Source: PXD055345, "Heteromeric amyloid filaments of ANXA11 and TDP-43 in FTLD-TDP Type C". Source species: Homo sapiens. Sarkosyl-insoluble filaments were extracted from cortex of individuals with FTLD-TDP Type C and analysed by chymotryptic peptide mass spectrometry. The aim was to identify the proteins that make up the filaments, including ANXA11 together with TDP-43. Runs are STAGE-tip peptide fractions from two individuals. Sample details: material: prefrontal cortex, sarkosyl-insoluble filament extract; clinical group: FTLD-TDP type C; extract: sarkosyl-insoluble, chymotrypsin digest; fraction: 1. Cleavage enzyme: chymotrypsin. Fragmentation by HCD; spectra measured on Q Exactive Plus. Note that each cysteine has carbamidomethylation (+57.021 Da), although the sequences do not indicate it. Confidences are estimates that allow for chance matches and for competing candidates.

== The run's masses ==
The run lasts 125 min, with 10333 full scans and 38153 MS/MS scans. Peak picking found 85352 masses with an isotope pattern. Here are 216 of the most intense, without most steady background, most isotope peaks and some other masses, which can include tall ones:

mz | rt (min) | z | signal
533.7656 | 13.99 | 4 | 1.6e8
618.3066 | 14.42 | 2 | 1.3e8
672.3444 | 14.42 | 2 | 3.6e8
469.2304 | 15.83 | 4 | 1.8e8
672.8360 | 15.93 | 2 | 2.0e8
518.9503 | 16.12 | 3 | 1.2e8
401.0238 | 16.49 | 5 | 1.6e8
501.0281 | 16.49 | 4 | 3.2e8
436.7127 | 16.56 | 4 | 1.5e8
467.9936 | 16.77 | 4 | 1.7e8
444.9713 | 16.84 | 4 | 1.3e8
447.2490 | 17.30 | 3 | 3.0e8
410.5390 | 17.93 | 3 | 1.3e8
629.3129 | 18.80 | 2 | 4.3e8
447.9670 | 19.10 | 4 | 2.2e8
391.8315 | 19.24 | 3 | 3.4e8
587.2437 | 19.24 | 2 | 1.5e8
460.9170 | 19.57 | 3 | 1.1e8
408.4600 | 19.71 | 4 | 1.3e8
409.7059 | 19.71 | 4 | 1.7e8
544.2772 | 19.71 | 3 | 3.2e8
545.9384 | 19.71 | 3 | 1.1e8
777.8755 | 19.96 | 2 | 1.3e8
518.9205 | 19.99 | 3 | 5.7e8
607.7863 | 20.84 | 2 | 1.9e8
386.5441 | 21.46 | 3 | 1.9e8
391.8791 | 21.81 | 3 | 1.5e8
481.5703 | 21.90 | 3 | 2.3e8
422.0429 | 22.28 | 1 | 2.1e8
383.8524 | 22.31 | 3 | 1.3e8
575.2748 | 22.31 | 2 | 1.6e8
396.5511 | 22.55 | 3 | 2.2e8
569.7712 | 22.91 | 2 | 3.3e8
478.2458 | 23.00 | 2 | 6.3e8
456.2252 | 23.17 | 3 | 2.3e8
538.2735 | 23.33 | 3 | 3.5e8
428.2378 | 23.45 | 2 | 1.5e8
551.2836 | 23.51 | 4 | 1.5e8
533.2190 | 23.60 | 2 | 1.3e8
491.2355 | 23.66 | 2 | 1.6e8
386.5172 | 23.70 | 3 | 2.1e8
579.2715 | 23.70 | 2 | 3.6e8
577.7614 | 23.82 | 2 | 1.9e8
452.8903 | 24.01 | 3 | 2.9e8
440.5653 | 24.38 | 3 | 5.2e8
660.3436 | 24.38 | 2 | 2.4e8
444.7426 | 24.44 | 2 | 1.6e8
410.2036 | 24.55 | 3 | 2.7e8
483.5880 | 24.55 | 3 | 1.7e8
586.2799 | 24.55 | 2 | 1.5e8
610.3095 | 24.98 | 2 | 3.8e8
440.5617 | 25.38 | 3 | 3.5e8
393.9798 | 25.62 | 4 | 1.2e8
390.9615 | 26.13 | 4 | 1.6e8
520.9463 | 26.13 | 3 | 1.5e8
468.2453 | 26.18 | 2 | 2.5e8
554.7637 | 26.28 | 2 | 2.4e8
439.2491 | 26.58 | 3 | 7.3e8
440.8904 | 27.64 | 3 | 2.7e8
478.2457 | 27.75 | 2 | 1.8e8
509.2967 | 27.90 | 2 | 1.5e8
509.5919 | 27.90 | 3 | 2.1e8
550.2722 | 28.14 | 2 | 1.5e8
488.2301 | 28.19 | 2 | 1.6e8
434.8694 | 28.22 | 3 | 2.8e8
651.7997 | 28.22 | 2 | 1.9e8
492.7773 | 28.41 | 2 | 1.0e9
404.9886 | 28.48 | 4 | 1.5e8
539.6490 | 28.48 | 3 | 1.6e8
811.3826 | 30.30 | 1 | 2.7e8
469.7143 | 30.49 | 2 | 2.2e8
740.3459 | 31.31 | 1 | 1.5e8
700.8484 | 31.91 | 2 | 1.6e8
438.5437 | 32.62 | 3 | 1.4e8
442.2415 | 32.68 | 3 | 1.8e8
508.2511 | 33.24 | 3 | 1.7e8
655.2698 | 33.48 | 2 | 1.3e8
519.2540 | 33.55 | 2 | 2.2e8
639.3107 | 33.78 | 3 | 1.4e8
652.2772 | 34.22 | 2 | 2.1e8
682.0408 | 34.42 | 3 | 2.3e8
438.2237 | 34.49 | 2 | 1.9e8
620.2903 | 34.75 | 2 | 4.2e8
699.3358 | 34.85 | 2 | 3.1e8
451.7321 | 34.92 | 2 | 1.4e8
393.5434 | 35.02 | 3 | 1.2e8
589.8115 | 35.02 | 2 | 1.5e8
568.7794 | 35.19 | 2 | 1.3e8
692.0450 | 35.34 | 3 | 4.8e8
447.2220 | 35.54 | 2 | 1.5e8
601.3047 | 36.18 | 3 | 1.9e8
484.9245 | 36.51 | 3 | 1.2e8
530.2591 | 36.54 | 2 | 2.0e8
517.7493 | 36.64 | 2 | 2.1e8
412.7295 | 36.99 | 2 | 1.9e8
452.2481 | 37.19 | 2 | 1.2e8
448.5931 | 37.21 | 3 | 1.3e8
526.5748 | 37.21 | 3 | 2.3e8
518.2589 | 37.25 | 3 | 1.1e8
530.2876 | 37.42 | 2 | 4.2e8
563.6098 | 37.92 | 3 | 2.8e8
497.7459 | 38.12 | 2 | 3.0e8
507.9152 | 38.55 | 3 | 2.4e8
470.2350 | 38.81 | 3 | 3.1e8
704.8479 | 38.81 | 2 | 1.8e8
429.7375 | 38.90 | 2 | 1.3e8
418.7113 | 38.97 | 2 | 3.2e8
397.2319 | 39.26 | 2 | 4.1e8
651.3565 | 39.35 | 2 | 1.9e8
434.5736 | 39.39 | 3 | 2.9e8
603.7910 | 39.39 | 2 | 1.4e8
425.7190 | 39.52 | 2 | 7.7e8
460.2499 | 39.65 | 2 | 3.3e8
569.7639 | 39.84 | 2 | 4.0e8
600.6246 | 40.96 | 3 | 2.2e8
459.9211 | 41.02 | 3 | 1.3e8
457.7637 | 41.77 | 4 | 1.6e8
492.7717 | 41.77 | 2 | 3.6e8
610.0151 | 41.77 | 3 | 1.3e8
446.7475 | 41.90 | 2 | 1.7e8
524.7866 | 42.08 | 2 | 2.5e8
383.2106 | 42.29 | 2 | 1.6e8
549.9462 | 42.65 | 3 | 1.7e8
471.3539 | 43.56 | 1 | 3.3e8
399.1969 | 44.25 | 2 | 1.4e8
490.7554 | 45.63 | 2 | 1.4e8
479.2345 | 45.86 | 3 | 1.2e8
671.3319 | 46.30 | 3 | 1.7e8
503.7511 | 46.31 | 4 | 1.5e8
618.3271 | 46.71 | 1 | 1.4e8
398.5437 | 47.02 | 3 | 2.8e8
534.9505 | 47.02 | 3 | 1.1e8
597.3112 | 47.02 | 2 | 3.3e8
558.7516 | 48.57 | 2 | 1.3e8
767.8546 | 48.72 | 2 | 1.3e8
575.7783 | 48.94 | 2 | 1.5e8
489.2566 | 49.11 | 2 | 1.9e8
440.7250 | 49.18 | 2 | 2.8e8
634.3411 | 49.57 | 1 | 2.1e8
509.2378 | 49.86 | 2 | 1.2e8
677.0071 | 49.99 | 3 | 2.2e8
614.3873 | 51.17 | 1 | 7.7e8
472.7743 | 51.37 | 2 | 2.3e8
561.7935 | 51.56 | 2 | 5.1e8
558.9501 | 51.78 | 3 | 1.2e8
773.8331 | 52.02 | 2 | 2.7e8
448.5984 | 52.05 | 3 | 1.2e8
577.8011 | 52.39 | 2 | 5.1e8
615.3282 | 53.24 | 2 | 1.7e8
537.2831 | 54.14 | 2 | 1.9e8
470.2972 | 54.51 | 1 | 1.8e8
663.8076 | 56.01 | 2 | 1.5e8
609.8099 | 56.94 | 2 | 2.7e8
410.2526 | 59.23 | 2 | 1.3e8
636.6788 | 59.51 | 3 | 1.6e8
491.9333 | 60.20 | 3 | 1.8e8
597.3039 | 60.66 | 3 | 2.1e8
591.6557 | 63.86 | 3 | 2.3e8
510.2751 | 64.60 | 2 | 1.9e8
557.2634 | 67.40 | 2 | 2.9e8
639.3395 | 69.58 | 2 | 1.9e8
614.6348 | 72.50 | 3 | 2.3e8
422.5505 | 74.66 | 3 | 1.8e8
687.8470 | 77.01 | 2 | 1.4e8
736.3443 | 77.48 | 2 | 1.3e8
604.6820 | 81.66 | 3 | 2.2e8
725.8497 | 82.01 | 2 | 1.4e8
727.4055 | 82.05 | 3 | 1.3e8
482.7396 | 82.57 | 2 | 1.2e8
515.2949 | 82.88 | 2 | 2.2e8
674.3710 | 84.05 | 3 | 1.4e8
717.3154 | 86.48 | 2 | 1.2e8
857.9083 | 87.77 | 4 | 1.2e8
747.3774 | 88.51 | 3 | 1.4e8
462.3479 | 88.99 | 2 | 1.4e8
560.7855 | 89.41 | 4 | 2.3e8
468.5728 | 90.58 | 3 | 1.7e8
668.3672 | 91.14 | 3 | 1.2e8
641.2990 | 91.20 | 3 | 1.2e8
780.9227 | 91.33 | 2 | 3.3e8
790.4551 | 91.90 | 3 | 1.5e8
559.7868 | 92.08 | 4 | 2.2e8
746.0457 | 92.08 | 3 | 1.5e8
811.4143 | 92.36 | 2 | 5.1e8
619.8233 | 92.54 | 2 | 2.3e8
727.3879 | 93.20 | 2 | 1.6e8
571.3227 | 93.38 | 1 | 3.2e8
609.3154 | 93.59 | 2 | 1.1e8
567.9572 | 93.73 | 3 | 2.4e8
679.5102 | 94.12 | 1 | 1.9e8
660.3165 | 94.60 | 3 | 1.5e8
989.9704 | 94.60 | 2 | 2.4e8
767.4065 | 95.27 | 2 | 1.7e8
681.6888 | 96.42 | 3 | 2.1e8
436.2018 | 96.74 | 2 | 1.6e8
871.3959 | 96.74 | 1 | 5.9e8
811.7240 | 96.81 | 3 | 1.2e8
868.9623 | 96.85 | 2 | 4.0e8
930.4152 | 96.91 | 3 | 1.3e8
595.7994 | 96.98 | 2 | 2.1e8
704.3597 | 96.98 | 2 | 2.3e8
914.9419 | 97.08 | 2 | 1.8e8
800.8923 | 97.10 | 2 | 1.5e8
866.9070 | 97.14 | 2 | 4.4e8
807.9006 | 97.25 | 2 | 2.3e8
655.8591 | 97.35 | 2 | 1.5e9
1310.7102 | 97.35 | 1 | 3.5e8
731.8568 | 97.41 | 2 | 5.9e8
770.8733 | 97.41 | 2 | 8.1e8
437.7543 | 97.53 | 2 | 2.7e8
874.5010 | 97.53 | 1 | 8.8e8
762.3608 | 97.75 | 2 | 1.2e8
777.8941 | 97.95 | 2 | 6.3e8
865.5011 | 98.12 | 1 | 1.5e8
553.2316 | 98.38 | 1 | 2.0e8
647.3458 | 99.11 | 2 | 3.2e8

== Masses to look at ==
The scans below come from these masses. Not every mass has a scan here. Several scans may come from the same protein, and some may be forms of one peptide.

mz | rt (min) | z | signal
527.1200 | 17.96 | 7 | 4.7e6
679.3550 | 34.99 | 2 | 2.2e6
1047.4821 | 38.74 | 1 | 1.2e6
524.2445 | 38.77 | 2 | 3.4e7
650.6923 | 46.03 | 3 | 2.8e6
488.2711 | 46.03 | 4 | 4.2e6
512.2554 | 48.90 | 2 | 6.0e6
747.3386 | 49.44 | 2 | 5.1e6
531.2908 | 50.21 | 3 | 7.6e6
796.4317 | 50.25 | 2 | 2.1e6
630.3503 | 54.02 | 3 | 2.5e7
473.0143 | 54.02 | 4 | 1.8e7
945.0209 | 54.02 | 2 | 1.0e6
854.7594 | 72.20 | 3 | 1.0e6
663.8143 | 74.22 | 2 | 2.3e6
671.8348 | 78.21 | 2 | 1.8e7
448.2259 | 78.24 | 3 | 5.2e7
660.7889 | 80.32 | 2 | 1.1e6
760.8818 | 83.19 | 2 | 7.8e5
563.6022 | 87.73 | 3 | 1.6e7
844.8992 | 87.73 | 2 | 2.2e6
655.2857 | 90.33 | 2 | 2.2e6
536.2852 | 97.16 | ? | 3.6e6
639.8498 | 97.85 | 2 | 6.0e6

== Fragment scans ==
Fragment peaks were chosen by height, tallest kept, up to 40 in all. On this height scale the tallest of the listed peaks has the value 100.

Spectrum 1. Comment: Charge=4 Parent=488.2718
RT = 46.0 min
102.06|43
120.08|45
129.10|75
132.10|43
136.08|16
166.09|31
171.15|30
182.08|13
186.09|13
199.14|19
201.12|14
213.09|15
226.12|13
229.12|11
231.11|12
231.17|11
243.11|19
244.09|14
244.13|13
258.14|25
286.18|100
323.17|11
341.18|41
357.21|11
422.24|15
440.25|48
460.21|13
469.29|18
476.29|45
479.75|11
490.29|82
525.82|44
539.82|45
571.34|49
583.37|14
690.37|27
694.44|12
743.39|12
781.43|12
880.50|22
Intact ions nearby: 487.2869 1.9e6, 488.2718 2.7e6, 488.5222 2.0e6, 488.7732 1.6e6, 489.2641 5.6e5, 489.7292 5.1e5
Identified fragments:
ion	m/z
y1 +L	132.10
y2 +V	231.17
y5 +PDK	571.34
y5++	286.18
y7 +GD	743.39
b2 +VV	199.14
b4 +RN	469.29
b6 +PK	694.44
b8 +GE	880.50
b9++ +V	490.29
b10++ +V	539.82
b12+++ +EG	422.24
b13++ +D	690.37
a2	171.15
EV-CO internal	201.12
DP internal	213.09
EV internal	229.12
PDK internal	341.18
PDKV internal	440.25
imm(E)	102.06
Peptide call: VVRNPKGEVVEGDPDKVL
ID confidence: 99%
Alternative assignments: none found
Protein: Mitochondrial import inner membrane translocase subunit TIM44 (TIMM44, O43615)

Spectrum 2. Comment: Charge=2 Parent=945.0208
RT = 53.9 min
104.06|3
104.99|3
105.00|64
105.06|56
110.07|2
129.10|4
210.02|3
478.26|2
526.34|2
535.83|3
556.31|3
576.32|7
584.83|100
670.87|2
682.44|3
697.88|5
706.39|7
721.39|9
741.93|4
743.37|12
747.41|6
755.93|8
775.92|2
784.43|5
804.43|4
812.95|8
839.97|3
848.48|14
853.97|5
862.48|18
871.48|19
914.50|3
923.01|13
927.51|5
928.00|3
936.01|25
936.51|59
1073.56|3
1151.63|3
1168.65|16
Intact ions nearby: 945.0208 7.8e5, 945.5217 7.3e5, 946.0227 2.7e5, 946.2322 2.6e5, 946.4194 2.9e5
Identified fragments:
ion	m/z
y5	478.26
y8 +TAA	721.39
b4	526.34
b5 +R	682.44
b11	1168.65
b11++	584.83
b13++ +TA	670.87
b14++ +A	706.39
b15++ +V	755.93
b16++ +G	784.43
b17++ +G	812.95
b18++ +V	862.48
b11-NH3	1151.63
b11-NH3++	576.32
b14-NH3++	697.88
b15-NH3++	747.41
b16-NH3++	775.92
b17-NH3++	804.43
b18-NH3++	853.97
p-H2O++	936.01
p-NH3++	936.51
Peptide call: RLQKRGTGGVDTAAVGGVF
ID confidence: 99%
Alternative assignments: none found
Protein: Creatine kinase B-type (CKB, P12277)

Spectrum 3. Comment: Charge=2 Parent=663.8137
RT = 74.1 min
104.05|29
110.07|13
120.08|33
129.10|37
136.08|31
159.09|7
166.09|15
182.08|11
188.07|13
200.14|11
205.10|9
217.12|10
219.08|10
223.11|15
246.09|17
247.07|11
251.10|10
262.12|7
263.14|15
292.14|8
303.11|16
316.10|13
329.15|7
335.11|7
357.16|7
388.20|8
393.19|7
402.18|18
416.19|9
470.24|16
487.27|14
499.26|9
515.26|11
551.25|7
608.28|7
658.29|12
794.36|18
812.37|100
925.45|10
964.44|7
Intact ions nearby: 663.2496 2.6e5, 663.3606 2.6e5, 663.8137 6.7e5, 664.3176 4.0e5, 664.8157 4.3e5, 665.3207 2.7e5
Identified fragments:
ion	m/z
y1 +W	205.10
y2 +G	262.12
y6	658.29
y8 +PG	812.37
y9 +I	925.45
b4	402.18
b5 +I	515.26
y8-H2O	794.36
a2	129.10
a5	487.27
MN internal	246.09
PGH internal	292.14
GMN internal	303.11
PGHT internal	393.19
GMNI internal	416.19
PGHTGT internal	551.25
imm(M)	104.05
imm(H)	110.07
imm(W)	159.09
Peptide call: VGMNIPGHTGTGW
ID confidence: 90%
Alternative assignments: none found
Protein: ELAV-like protein 4 (ELAVL4, P26378)

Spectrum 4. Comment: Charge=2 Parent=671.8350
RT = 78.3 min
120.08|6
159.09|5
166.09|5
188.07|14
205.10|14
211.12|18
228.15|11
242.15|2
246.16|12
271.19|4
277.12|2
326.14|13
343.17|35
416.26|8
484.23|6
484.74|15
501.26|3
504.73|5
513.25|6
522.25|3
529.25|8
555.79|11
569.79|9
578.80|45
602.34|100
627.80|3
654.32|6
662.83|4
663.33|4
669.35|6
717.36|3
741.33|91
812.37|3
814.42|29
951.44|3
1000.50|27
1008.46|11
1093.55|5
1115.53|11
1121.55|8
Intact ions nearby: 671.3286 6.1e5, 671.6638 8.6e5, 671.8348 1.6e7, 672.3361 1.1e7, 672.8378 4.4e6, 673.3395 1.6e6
Identified fragments:
ion	m/z
y1 +W	205.10
y5	602.34
y6 +D	717.36
y7 +P	814.42
y8 +W	1000.50
y9 +D	1115.53
b2 +AR	228.15
b3 +D	343.17
b4 +W	529.25
b6 +PD	741.33
b7 +A	812.37
b8++ +R	484.74
b9++ +G	513.25
b10++ +I	569.79
y10-NH3++	627.80
b2-NH3	211.12
b3-NH3	326.14
b8-NH3	951.44
b9-NH3	1008.46
b9-NH3++	504.73
b10-NH3	1121.55
a4	501.26
p-H2O++	662.83
p-NH3++	663.33
imm(W)	159.09
Peptide call: ARDWPDARGIW
ID confidence: 99%
Alternative assignments: none found
Protein: Creatine kinase B-type (CKB, P12277) (or a close relative)

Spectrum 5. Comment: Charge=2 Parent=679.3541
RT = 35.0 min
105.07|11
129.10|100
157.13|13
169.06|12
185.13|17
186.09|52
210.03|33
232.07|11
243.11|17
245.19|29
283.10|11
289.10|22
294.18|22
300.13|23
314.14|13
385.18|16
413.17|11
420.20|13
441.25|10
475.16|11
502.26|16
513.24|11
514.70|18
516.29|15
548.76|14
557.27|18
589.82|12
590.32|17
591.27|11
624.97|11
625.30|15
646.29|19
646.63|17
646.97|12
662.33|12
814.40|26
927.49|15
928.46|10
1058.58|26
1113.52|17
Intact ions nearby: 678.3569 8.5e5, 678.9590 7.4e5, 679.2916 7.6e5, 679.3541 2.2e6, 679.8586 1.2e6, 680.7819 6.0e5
Identified fragments:
ion	m/z
y2 +LL	245.19
y10	1058.58
b2 +AN	186.09
b3 +N	300.13
b11	1113.52
b11++	557.27
b2-NH3	169.06
b3-NH3	283.10
b10-NH3++	513.24
b11-NH3++	548.76
PSQK internal	441.25
Peptide call: ANNPSQKSSQALL
ID confidence: 90%
Alternative assignments: none found
Protein: ELAV-like protein 4 (ELAVL4, P26378)

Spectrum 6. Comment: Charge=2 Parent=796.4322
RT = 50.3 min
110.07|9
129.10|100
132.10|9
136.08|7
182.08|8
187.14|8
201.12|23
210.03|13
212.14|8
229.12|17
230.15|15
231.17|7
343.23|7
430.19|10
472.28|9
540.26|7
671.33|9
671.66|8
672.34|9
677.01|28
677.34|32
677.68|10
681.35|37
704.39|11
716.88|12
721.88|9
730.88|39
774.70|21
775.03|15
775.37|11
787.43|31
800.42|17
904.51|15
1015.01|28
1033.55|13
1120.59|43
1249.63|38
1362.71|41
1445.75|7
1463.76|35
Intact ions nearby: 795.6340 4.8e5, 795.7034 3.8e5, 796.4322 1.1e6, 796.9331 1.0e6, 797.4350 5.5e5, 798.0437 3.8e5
Identified fragments:
ion	m/z
y1 +L	132.10
y2 +V	231.17
y6	704.39
y8 +TV	904.51
y9 +E	1033.55
y10 +S	1120.59
y11 +E	1249.63
y12 +I	1362.71
y13 +T	1463.76
b2 +KT	230.15
b3 +I	343.23
b4 +E	472.28
b12++	681.35
b13++ +V	730.88
y13-H2O	1445.75
b2-H2O	212.14
b13-H2O++	721.88
p-H2O++	787.43
TV internal	201.12
EV internal	229.12
Peptide call: KTIESETVRTSEVL
ID confidence: 99%
Alternative assignments: none found
Protein: Mitochondrial import inner membrane translocase subunit TIM44 (TIMM44, O43615)

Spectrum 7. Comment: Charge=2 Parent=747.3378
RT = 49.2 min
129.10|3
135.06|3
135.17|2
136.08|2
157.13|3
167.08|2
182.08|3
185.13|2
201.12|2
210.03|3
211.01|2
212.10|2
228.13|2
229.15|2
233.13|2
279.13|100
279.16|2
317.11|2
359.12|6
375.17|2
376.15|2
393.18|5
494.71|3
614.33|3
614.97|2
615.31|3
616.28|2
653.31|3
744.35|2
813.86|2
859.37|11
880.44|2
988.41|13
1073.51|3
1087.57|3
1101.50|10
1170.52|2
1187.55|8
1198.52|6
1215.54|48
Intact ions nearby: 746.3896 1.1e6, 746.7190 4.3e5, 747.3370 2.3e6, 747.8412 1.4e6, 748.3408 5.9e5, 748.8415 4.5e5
Identified fragments:
ion	m/z
y1 +Y	182.08
y2 +P	279.13
y3 +N	393.18
b2 +AL	185.13
b5 +CRD	616.28
b6 +Q	744.35
b7 +D	859.37
b8 +E	988.41
b8++	494.71
b9 +L	1101.50
b10 +N	1215.54
y3-H2O	375.17
y3-NH3	376.15
b10-NH3	1198.52
a2	157.13
a9	1073.51
a10	1187.55
NP internal	212.10
LN internal	228.13
imm(Y)	136.08
Peptide call: ALCRDQDELNPY
ID confidence: 99%
Alternative assignments: none found
Protein: Mitochondrial import inner membrane translocase subunit TIM44 (TIMM44, O43615)

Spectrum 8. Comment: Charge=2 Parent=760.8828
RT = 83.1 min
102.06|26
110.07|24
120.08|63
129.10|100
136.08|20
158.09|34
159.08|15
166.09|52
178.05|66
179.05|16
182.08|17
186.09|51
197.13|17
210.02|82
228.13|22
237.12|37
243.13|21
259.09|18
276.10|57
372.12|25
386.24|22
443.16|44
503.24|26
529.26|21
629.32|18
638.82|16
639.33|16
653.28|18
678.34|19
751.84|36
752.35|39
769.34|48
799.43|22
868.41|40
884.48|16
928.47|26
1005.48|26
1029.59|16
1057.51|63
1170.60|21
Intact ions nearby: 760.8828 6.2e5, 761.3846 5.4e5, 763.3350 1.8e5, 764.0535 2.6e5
Identified fragments:
ion	m/z
y1 +F	166.09
y2 +A	237.12
b2 +SA	159.08
b4 +KV	386.24
b6 +NE	629.32
b8 +GL	799.43
b9 +E	928.47
b10 +E	1057.51
b10++	529.26
b11 +I	1170.60
b13++ +NA	678.34
imm(E)	102.06
imm(F)	120.08
Peptide call: SAKVNEGLEEINAF
ID confidence: 99%
Alternative assignments: none found
Protein: PI-PLC X domain-containing protein 3 (PLCXD3, Q63HM9)

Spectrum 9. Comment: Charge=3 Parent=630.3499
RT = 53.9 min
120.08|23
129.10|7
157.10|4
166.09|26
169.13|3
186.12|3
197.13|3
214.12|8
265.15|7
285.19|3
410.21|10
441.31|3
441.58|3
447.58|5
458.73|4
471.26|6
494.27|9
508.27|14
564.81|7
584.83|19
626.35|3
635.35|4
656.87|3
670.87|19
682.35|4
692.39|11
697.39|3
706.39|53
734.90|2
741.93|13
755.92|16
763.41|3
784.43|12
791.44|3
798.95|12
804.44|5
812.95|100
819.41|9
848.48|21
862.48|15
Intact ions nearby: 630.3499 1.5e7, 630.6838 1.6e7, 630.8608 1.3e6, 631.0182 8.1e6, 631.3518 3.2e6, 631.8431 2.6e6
Same neutral mass as scan 2, at another charge and at about the same time. Shared peaks include scan 2's b11++, b13++, b14++, b15++, b16++, b17++ and b18++.
Identified fragments:
ion	m/z
y1 +F	166.09
y2 +V	265.15
y15++	682.35
b11++	584.83
b12++ +T	635.35
b13++ +A	670.87
b14++ +A	706.39
b15++ +V	755.92
b16++ +G	784.43
b17++ +G	812.95
b18++ +V	862.48
b12-H2O++	626.35
b14-H2O++	697.39
b17-NH3++	804.44
GV-CO internal	129.10
GV internal	157.10
GGV internal	214.12
imm(F)	120.08
Peptide call: RLQKRGTGGVDTAAVGGVF
ID confidence: 99%
Alternative assignments: none found
Protein: Creatine kinase B-type (CKB, P12277)

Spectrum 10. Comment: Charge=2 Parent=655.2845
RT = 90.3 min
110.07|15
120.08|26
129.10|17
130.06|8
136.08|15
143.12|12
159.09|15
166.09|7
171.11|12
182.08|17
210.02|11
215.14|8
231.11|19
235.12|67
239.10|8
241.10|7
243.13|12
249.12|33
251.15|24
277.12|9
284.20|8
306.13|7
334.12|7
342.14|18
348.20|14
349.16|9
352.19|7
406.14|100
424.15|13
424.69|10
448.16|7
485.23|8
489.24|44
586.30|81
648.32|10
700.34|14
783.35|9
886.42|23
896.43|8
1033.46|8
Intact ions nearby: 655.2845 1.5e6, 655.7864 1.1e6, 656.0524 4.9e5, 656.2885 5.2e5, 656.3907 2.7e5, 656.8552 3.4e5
Identified fragments:
ion	m/z
y1 +Y	182.08
y2 +G	239.10
y3 +L	352.19
y4 +H	489.24
y5 +P	586.30
y6 +N	700.34
y7 +W	886.42
y8 +M(+15.99)	1033.46
b2 +EF	277.12
b3 +M(+15.99)	424.15
b3-H2O	406.14
a2	249.12
LG-CO internal	143.12
LG internal	171.11
PH internal	235.12
HL internal	251.15
M(+15.99)W-CO internal	306.13
M(+15.99)W internal	334.12
PHL internal	348.20
NPH internal	349.16
M(+15.99)WN internal	448.16
imm(H)	110.07
imm(F)	120.08
imm(Y)	136.08
imm(W)	159.09
Peptide call: EFM(+15.99)WNPHLGY
ID confidence: 99%
Alternative assignments: none found
Protein: Creatine kinase B-type (CKB, P12277)

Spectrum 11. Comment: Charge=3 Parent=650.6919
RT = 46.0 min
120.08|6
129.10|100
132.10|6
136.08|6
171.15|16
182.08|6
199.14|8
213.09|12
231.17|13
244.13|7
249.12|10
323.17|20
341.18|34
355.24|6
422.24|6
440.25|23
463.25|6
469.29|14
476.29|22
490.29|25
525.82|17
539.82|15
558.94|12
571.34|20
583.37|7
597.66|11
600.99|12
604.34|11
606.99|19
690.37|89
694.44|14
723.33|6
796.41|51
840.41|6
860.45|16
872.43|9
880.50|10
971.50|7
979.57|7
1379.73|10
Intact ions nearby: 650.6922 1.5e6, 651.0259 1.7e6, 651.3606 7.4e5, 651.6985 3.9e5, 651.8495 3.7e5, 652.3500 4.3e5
The same neutral mass as scan 1, in a different charge state and at about the same time. Recurring here: that scan's b6, b8, b9++, b10++, b13++, y1, y2 and y5.
Identified fragments:
ion	m/z
y1 +L	132.10
y2 +V	231.17
y5 +PDK	571.34
y8 +EGD	872.43
y9 +V	971.50
b2 +VV	199.14
b3 +R	355.24
b4 +N	469.29
b6 +PK	694.44
b8 +GE	880.50
b9 +V	979.57
b9++	490.29
b10++ +V	539.82
b11++ +E	604.34
b13 +GD	1379.73
b13++	690.37
b15++ +PD	796.41
b16++ +K	860.45
a2	171.15
DP internal	213.09
DK internal	244.13
PDK internal	341.18
PDKV internal	440.25
Peptide call: VVRNPKGEVVEGDPDKVL
ID confidence: 99%
Alternative assignments: none found
Protein: Mitochondrial import inner membrane translocase subunit TIM44 (TIMM44, O43615)

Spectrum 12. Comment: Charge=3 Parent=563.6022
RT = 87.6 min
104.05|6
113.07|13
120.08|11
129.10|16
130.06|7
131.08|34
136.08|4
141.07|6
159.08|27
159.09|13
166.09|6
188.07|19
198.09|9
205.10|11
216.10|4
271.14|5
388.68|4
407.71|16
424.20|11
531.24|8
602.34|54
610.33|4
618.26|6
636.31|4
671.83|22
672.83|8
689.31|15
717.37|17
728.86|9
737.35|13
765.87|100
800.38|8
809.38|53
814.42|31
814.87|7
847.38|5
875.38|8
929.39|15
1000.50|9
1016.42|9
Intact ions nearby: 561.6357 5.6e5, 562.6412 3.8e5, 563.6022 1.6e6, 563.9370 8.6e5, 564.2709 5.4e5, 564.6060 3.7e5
Relative to scan 4, this peptide measures about 346.13 Da heavier. Recurring here: scan 4's y1, y5, y6, y7 and y8. Moved by the same mass: scan 4's b3 to 689.31 (b7 here), b4 to 875.38 (b8 here).
Identified fragments:
ion	m/z
y1 +W	205.10
y5	602.34
y6 +D	717.37
y7 +P	814.42
y7++	407.71
y8 +W	1000.50
y10++ +RD	636.31
y11++ +A	671.83
y12++ +M	737.35
y13++ +G	765.87
y14++ +S	809.38
b2 +AS	159.08
b3 +G	216.10
b7	689.31
b8 +W	875.38
y14-H2O++	800.38
b2-H2O	141.07
b3-H2O	198.09
a2	131.08
a8	847.38
PDARGI internal	610.33
imm(M)	104.05
imm(W)	159.09
Peptide call: ASGMARDWPDARGIW
ID confidence: 99%
Alternative assignments: none found
Protein: Creatine kinase B-type (CKB, P12277) (or a close relative)

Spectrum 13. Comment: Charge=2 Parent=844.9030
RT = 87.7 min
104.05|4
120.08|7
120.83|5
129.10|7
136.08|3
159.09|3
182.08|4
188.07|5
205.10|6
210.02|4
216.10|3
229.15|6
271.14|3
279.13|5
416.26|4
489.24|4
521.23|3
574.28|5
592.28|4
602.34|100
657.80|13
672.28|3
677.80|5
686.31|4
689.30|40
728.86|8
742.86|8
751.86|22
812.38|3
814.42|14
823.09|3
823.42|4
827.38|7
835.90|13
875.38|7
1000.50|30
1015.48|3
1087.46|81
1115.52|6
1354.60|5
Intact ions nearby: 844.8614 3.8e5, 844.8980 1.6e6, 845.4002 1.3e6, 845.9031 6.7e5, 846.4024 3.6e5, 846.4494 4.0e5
Same neutral mass as scan 12, at another charge and at about the same time. Shared peaks include scan 12's b3, b7, b8, y1, y5, y7 and y8.
Identified fragments:
ion	m/z
y1 +W	205.10
y5	602.34
y7 +PD	814.42
y8 +W	1000.50
y9 +D	1115.52
b3 +ASG	216.10
b6 +MAR	574.28
b7 +D	689.30
b8 +W	875.38
b10 +PD	1087.46
b12++ +AR	657.80
b13++ +G	686.31
b14++ +I	742.86
b7-NH3	672.28
b13-NH3	1354.60
b13-NH3++	677.80
p-H2O++	835.90
imm(M)	104.05
imm(W)	159.09
Peptide call: ASGMARDWPDARGIW
ID confidence: 98%
Alternative assignments: none found
Protein: Creatine kinase B-type (CKB, P12277) (or a close relative)

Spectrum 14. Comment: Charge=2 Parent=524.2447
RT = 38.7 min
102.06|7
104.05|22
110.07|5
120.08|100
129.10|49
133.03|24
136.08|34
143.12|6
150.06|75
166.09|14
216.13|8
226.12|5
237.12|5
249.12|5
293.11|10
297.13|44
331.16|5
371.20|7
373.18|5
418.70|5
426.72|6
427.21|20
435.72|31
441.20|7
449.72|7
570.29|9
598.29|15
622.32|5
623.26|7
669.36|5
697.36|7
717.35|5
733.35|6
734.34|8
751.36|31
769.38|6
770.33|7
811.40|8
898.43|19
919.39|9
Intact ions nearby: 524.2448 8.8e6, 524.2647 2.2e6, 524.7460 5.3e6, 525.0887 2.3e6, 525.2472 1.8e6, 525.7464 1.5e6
Identified fragments:
ion	m/z
y1 +M	150.06
y2 +F	297.13
y7	919.39
b2 +KS	216.13
b5 +KDY	622.32
b6 +E	751.36
b7 +F	898.43
b7++	449.72
b6-H2O	733.35
YE internal	293.11
SKD internal	331.16
imm(E)	102.06
imm(M)	104.05
imm(F)	120.08
imm(Y)	136.08
Peptide call: KSKDYEFM
ID confidence: 99%
Alternative assignments: none found
Protein: Creatine kinase B-type (CKB, P12277)

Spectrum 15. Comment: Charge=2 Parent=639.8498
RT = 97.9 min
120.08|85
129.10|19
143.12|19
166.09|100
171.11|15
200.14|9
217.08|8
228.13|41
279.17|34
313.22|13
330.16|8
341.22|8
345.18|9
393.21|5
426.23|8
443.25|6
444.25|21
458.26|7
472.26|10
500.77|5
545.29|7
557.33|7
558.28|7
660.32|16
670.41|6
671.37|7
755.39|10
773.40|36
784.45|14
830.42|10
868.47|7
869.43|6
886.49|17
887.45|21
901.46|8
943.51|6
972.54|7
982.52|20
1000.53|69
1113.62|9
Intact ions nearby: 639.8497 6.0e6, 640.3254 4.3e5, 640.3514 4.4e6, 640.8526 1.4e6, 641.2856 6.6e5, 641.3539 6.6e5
Identified fragments:
ion	m/z
y1 +F	166.09
y2 +L	279.17
y4 +GG	393.21
b2 +TD	217.08
b3 +K	345.18
b4 +V	444.25
b5 +T	545.29
b6 +D	660.32
b7 +L	773.40
b8 +L	886.49
b9 +G	943.51
b9++	472.26
b10 +G	1000.53
b10++	500.77
b11 +L	1113.62
b4-H2O	426.23
b7-H2O	755.39
b8-H2O	868.47
b10-H2O	982.52
a10	972.54
LG-CO internal	143.12
LG internal	171.11
LGG internal	228.13
TDL internal	330.16
LLGG internal	341.22
TDLL internal	443.25
imm(F)	120.08
Peptide call: TDKVTDLLGGLF
ID confidence: 99%
Alternative assignments: none found
Protein: Mitochondrial import inner membrane translocase subunit TIM44 (TIMM44, O43615)

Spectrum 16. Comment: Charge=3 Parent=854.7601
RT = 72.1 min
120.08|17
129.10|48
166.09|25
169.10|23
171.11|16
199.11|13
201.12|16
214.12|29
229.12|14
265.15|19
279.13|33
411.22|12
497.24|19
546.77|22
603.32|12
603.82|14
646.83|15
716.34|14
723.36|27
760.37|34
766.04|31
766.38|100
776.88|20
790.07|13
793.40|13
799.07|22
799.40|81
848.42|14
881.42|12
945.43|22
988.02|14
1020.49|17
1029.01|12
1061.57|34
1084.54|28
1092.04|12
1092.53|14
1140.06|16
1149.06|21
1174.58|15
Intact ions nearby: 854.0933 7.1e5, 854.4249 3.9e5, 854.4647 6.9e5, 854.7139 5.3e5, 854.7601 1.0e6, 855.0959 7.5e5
Identified fragments:
ion	m/z
y1 +F	166.09
y2 +V	265.15
y8	881.42
b2 +VN	214.12
b8++	497.24
b9 +V	1092.53
b9++	546.77
b10++ +I	603.32
b11++ +S	646.83
b20-NH3++	1140.06
p-NH3+++	848.42
imm(F)	120.08
b10++ M+1	603.82
Peptide call: VNEEDHLRVISMQKGGNMKEVF picked at isotope +2
ID confidence: 60%
Alternative assignments: VNEEDHLRVISMQ(+0.98)KGGNMKEVF picked at isotope +1, 30%
Deamidation and a 13C precursor both add about 1 Da.
Protein: Creatine kinase B-type (CKB, P12277)

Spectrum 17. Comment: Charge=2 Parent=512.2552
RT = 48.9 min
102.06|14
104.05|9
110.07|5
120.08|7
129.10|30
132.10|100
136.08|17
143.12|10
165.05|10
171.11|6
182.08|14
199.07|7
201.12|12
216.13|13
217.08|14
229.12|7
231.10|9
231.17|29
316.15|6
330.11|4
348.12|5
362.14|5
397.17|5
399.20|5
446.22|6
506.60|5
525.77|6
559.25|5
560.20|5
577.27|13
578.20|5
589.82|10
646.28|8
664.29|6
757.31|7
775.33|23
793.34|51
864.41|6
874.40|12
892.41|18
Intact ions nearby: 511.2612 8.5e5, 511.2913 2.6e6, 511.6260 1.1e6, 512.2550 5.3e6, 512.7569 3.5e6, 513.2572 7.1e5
Identified fragments:
ion	m/z
y1 +L	132.10
y2 +V	231.17
b2 +SK	216.13
b4 +TE	446.22
b5 +M	577.27
b7 +SE	793.34
b7++	397.17
b8 +V	892.41
b5-H2O	559.25
b7-H2O	775.33
b8-H2O	874.40
a8	864.41
SE-H2O internal	199.07
EV-CO internal	201.12
SE internal	217.08
EV internal	229.12
TE internal	231.10
SEV internal	316.15
EMS-H2O internal	330.11
EMS internal	348.12
TEM internal	362.14
imm(E)	102.06
imm(M)	104.05
Peptide call: SKTEMSEVL
ID confidence: 99%
Alternative assignments: none found
Protein: Mitochondrial import inner membrane translocase subunit TIM44 (TIMM44, O43615)

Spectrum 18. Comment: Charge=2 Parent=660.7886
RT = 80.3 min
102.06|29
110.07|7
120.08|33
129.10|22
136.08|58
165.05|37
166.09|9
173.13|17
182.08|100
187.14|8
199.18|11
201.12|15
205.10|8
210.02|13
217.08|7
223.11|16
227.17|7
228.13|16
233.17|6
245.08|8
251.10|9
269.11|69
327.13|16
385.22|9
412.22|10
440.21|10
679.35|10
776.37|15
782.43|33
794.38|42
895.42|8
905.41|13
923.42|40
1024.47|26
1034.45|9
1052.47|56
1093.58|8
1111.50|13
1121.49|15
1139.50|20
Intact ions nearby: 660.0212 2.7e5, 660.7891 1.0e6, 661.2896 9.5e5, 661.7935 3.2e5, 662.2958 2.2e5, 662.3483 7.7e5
Identified fragments:
ion	m/z
y1 +Y	182.08
y2 +S	269.11
b3 +EVR	385.22
b5 +FF	679.35
b6 +D	794.38
b7 +E	923.42
b8 +E	1052.47
b9 +S	1139.50
y2-H2O	251.10
b6-H2O	776.37
b7-H2O	905.41
b8-H2O	1034.45
b9-H2O	1121.49
a1	102.06
a2	201.12
a7	895.42
a8	1024.47
a9	1111.50
ES internal	217.08
DE internal	245.08
imm(F)	120.08
imm(Y)	136.08
Peptide call: EVRFFDEESY
ID confidence: 99%
Alternative assignments: none found
Protein: Translocon-associated protein subunit delta (SSR4, P51571)

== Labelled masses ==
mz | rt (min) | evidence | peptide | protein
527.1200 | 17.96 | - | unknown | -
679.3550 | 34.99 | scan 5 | ANNPSQKSSQALL | ELAVL4
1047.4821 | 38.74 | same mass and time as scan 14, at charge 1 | KSKDYEFM | CKB
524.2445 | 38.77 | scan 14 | KSKDYEFM | CKB
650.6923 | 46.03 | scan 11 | VVRNPKGEVVEGDPDKVL | TIMM44
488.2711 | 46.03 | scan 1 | VVRNPKGEVVEGDPDKVL | TIMM44
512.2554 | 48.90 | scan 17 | SKTEMSEVL | TIMM44
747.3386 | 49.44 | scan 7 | ALCRDQDELNPY | TIMM44
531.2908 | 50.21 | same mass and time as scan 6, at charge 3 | KTIESETVRTSEVL | TIMM44
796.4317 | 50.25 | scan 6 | KTIESETVRTSEVL | TIMM44
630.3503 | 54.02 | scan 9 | RLQKRGTGGVDTAAVGGVF | CKB
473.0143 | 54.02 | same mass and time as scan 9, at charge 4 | RLQKRGTGGVDTAAVGGVF | CKB
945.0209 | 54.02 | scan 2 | RLQKRGTGGVDTAAVGGVF | CKB
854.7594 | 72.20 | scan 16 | VNEEDHLRVISMQKGGNMKEVF picked at isotope +2 (uncertain) | CKB
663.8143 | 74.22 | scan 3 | VGMNIPGHTGTGW | ELAVL4
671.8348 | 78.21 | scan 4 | ARDWPDARGIW | CKB (or a close relative)
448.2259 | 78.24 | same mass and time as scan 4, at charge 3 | ARDWPDARGIW | CKB (or a close relative)
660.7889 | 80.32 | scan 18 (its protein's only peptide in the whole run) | EVRFFDEESY | SSR4 (rests on one peptide)
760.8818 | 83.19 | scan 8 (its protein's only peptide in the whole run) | SAKVNEGLEEINAF | PLCXD3 (rests on one peptide)
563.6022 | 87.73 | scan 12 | ASGMARDWPDARGIW | CKB (or a close relative)
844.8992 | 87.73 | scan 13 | ASGMARDWPDARGIW | CKB (or a close relative)
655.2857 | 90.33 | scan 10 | EFM(+15.99)WNPHLGY | CKB
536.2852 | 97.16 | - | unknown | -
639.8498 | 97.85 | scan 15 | TDKVTDLLGGLF | TIMM44

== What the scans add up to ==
- Scans 1, 6, 7, 11, 15 and 17: 5 peptides of Mitochondrial import inner membrane translocase subunit TIM44 (TIMM44, O43615). These scans cover residues 105-118, 280-300, 400-417 and 424-435 of its 452 residues.
- Scans 2, 4, 9, 10, 12, 13, 14 and 16: 6 peptides of Creatine kinase B-type (CKB, P12277). These scans cover residues 204-218, 229-250, 265-279 and 316-334 of its 381 residues. 2 of the peptides could also come from a close relative.
- Scans 3 and 5: 2 peptides of ELAV-like protein 4 (ELAVL4, P26378). These scans cover residues 215-227 and 290-302 of its 385 residues.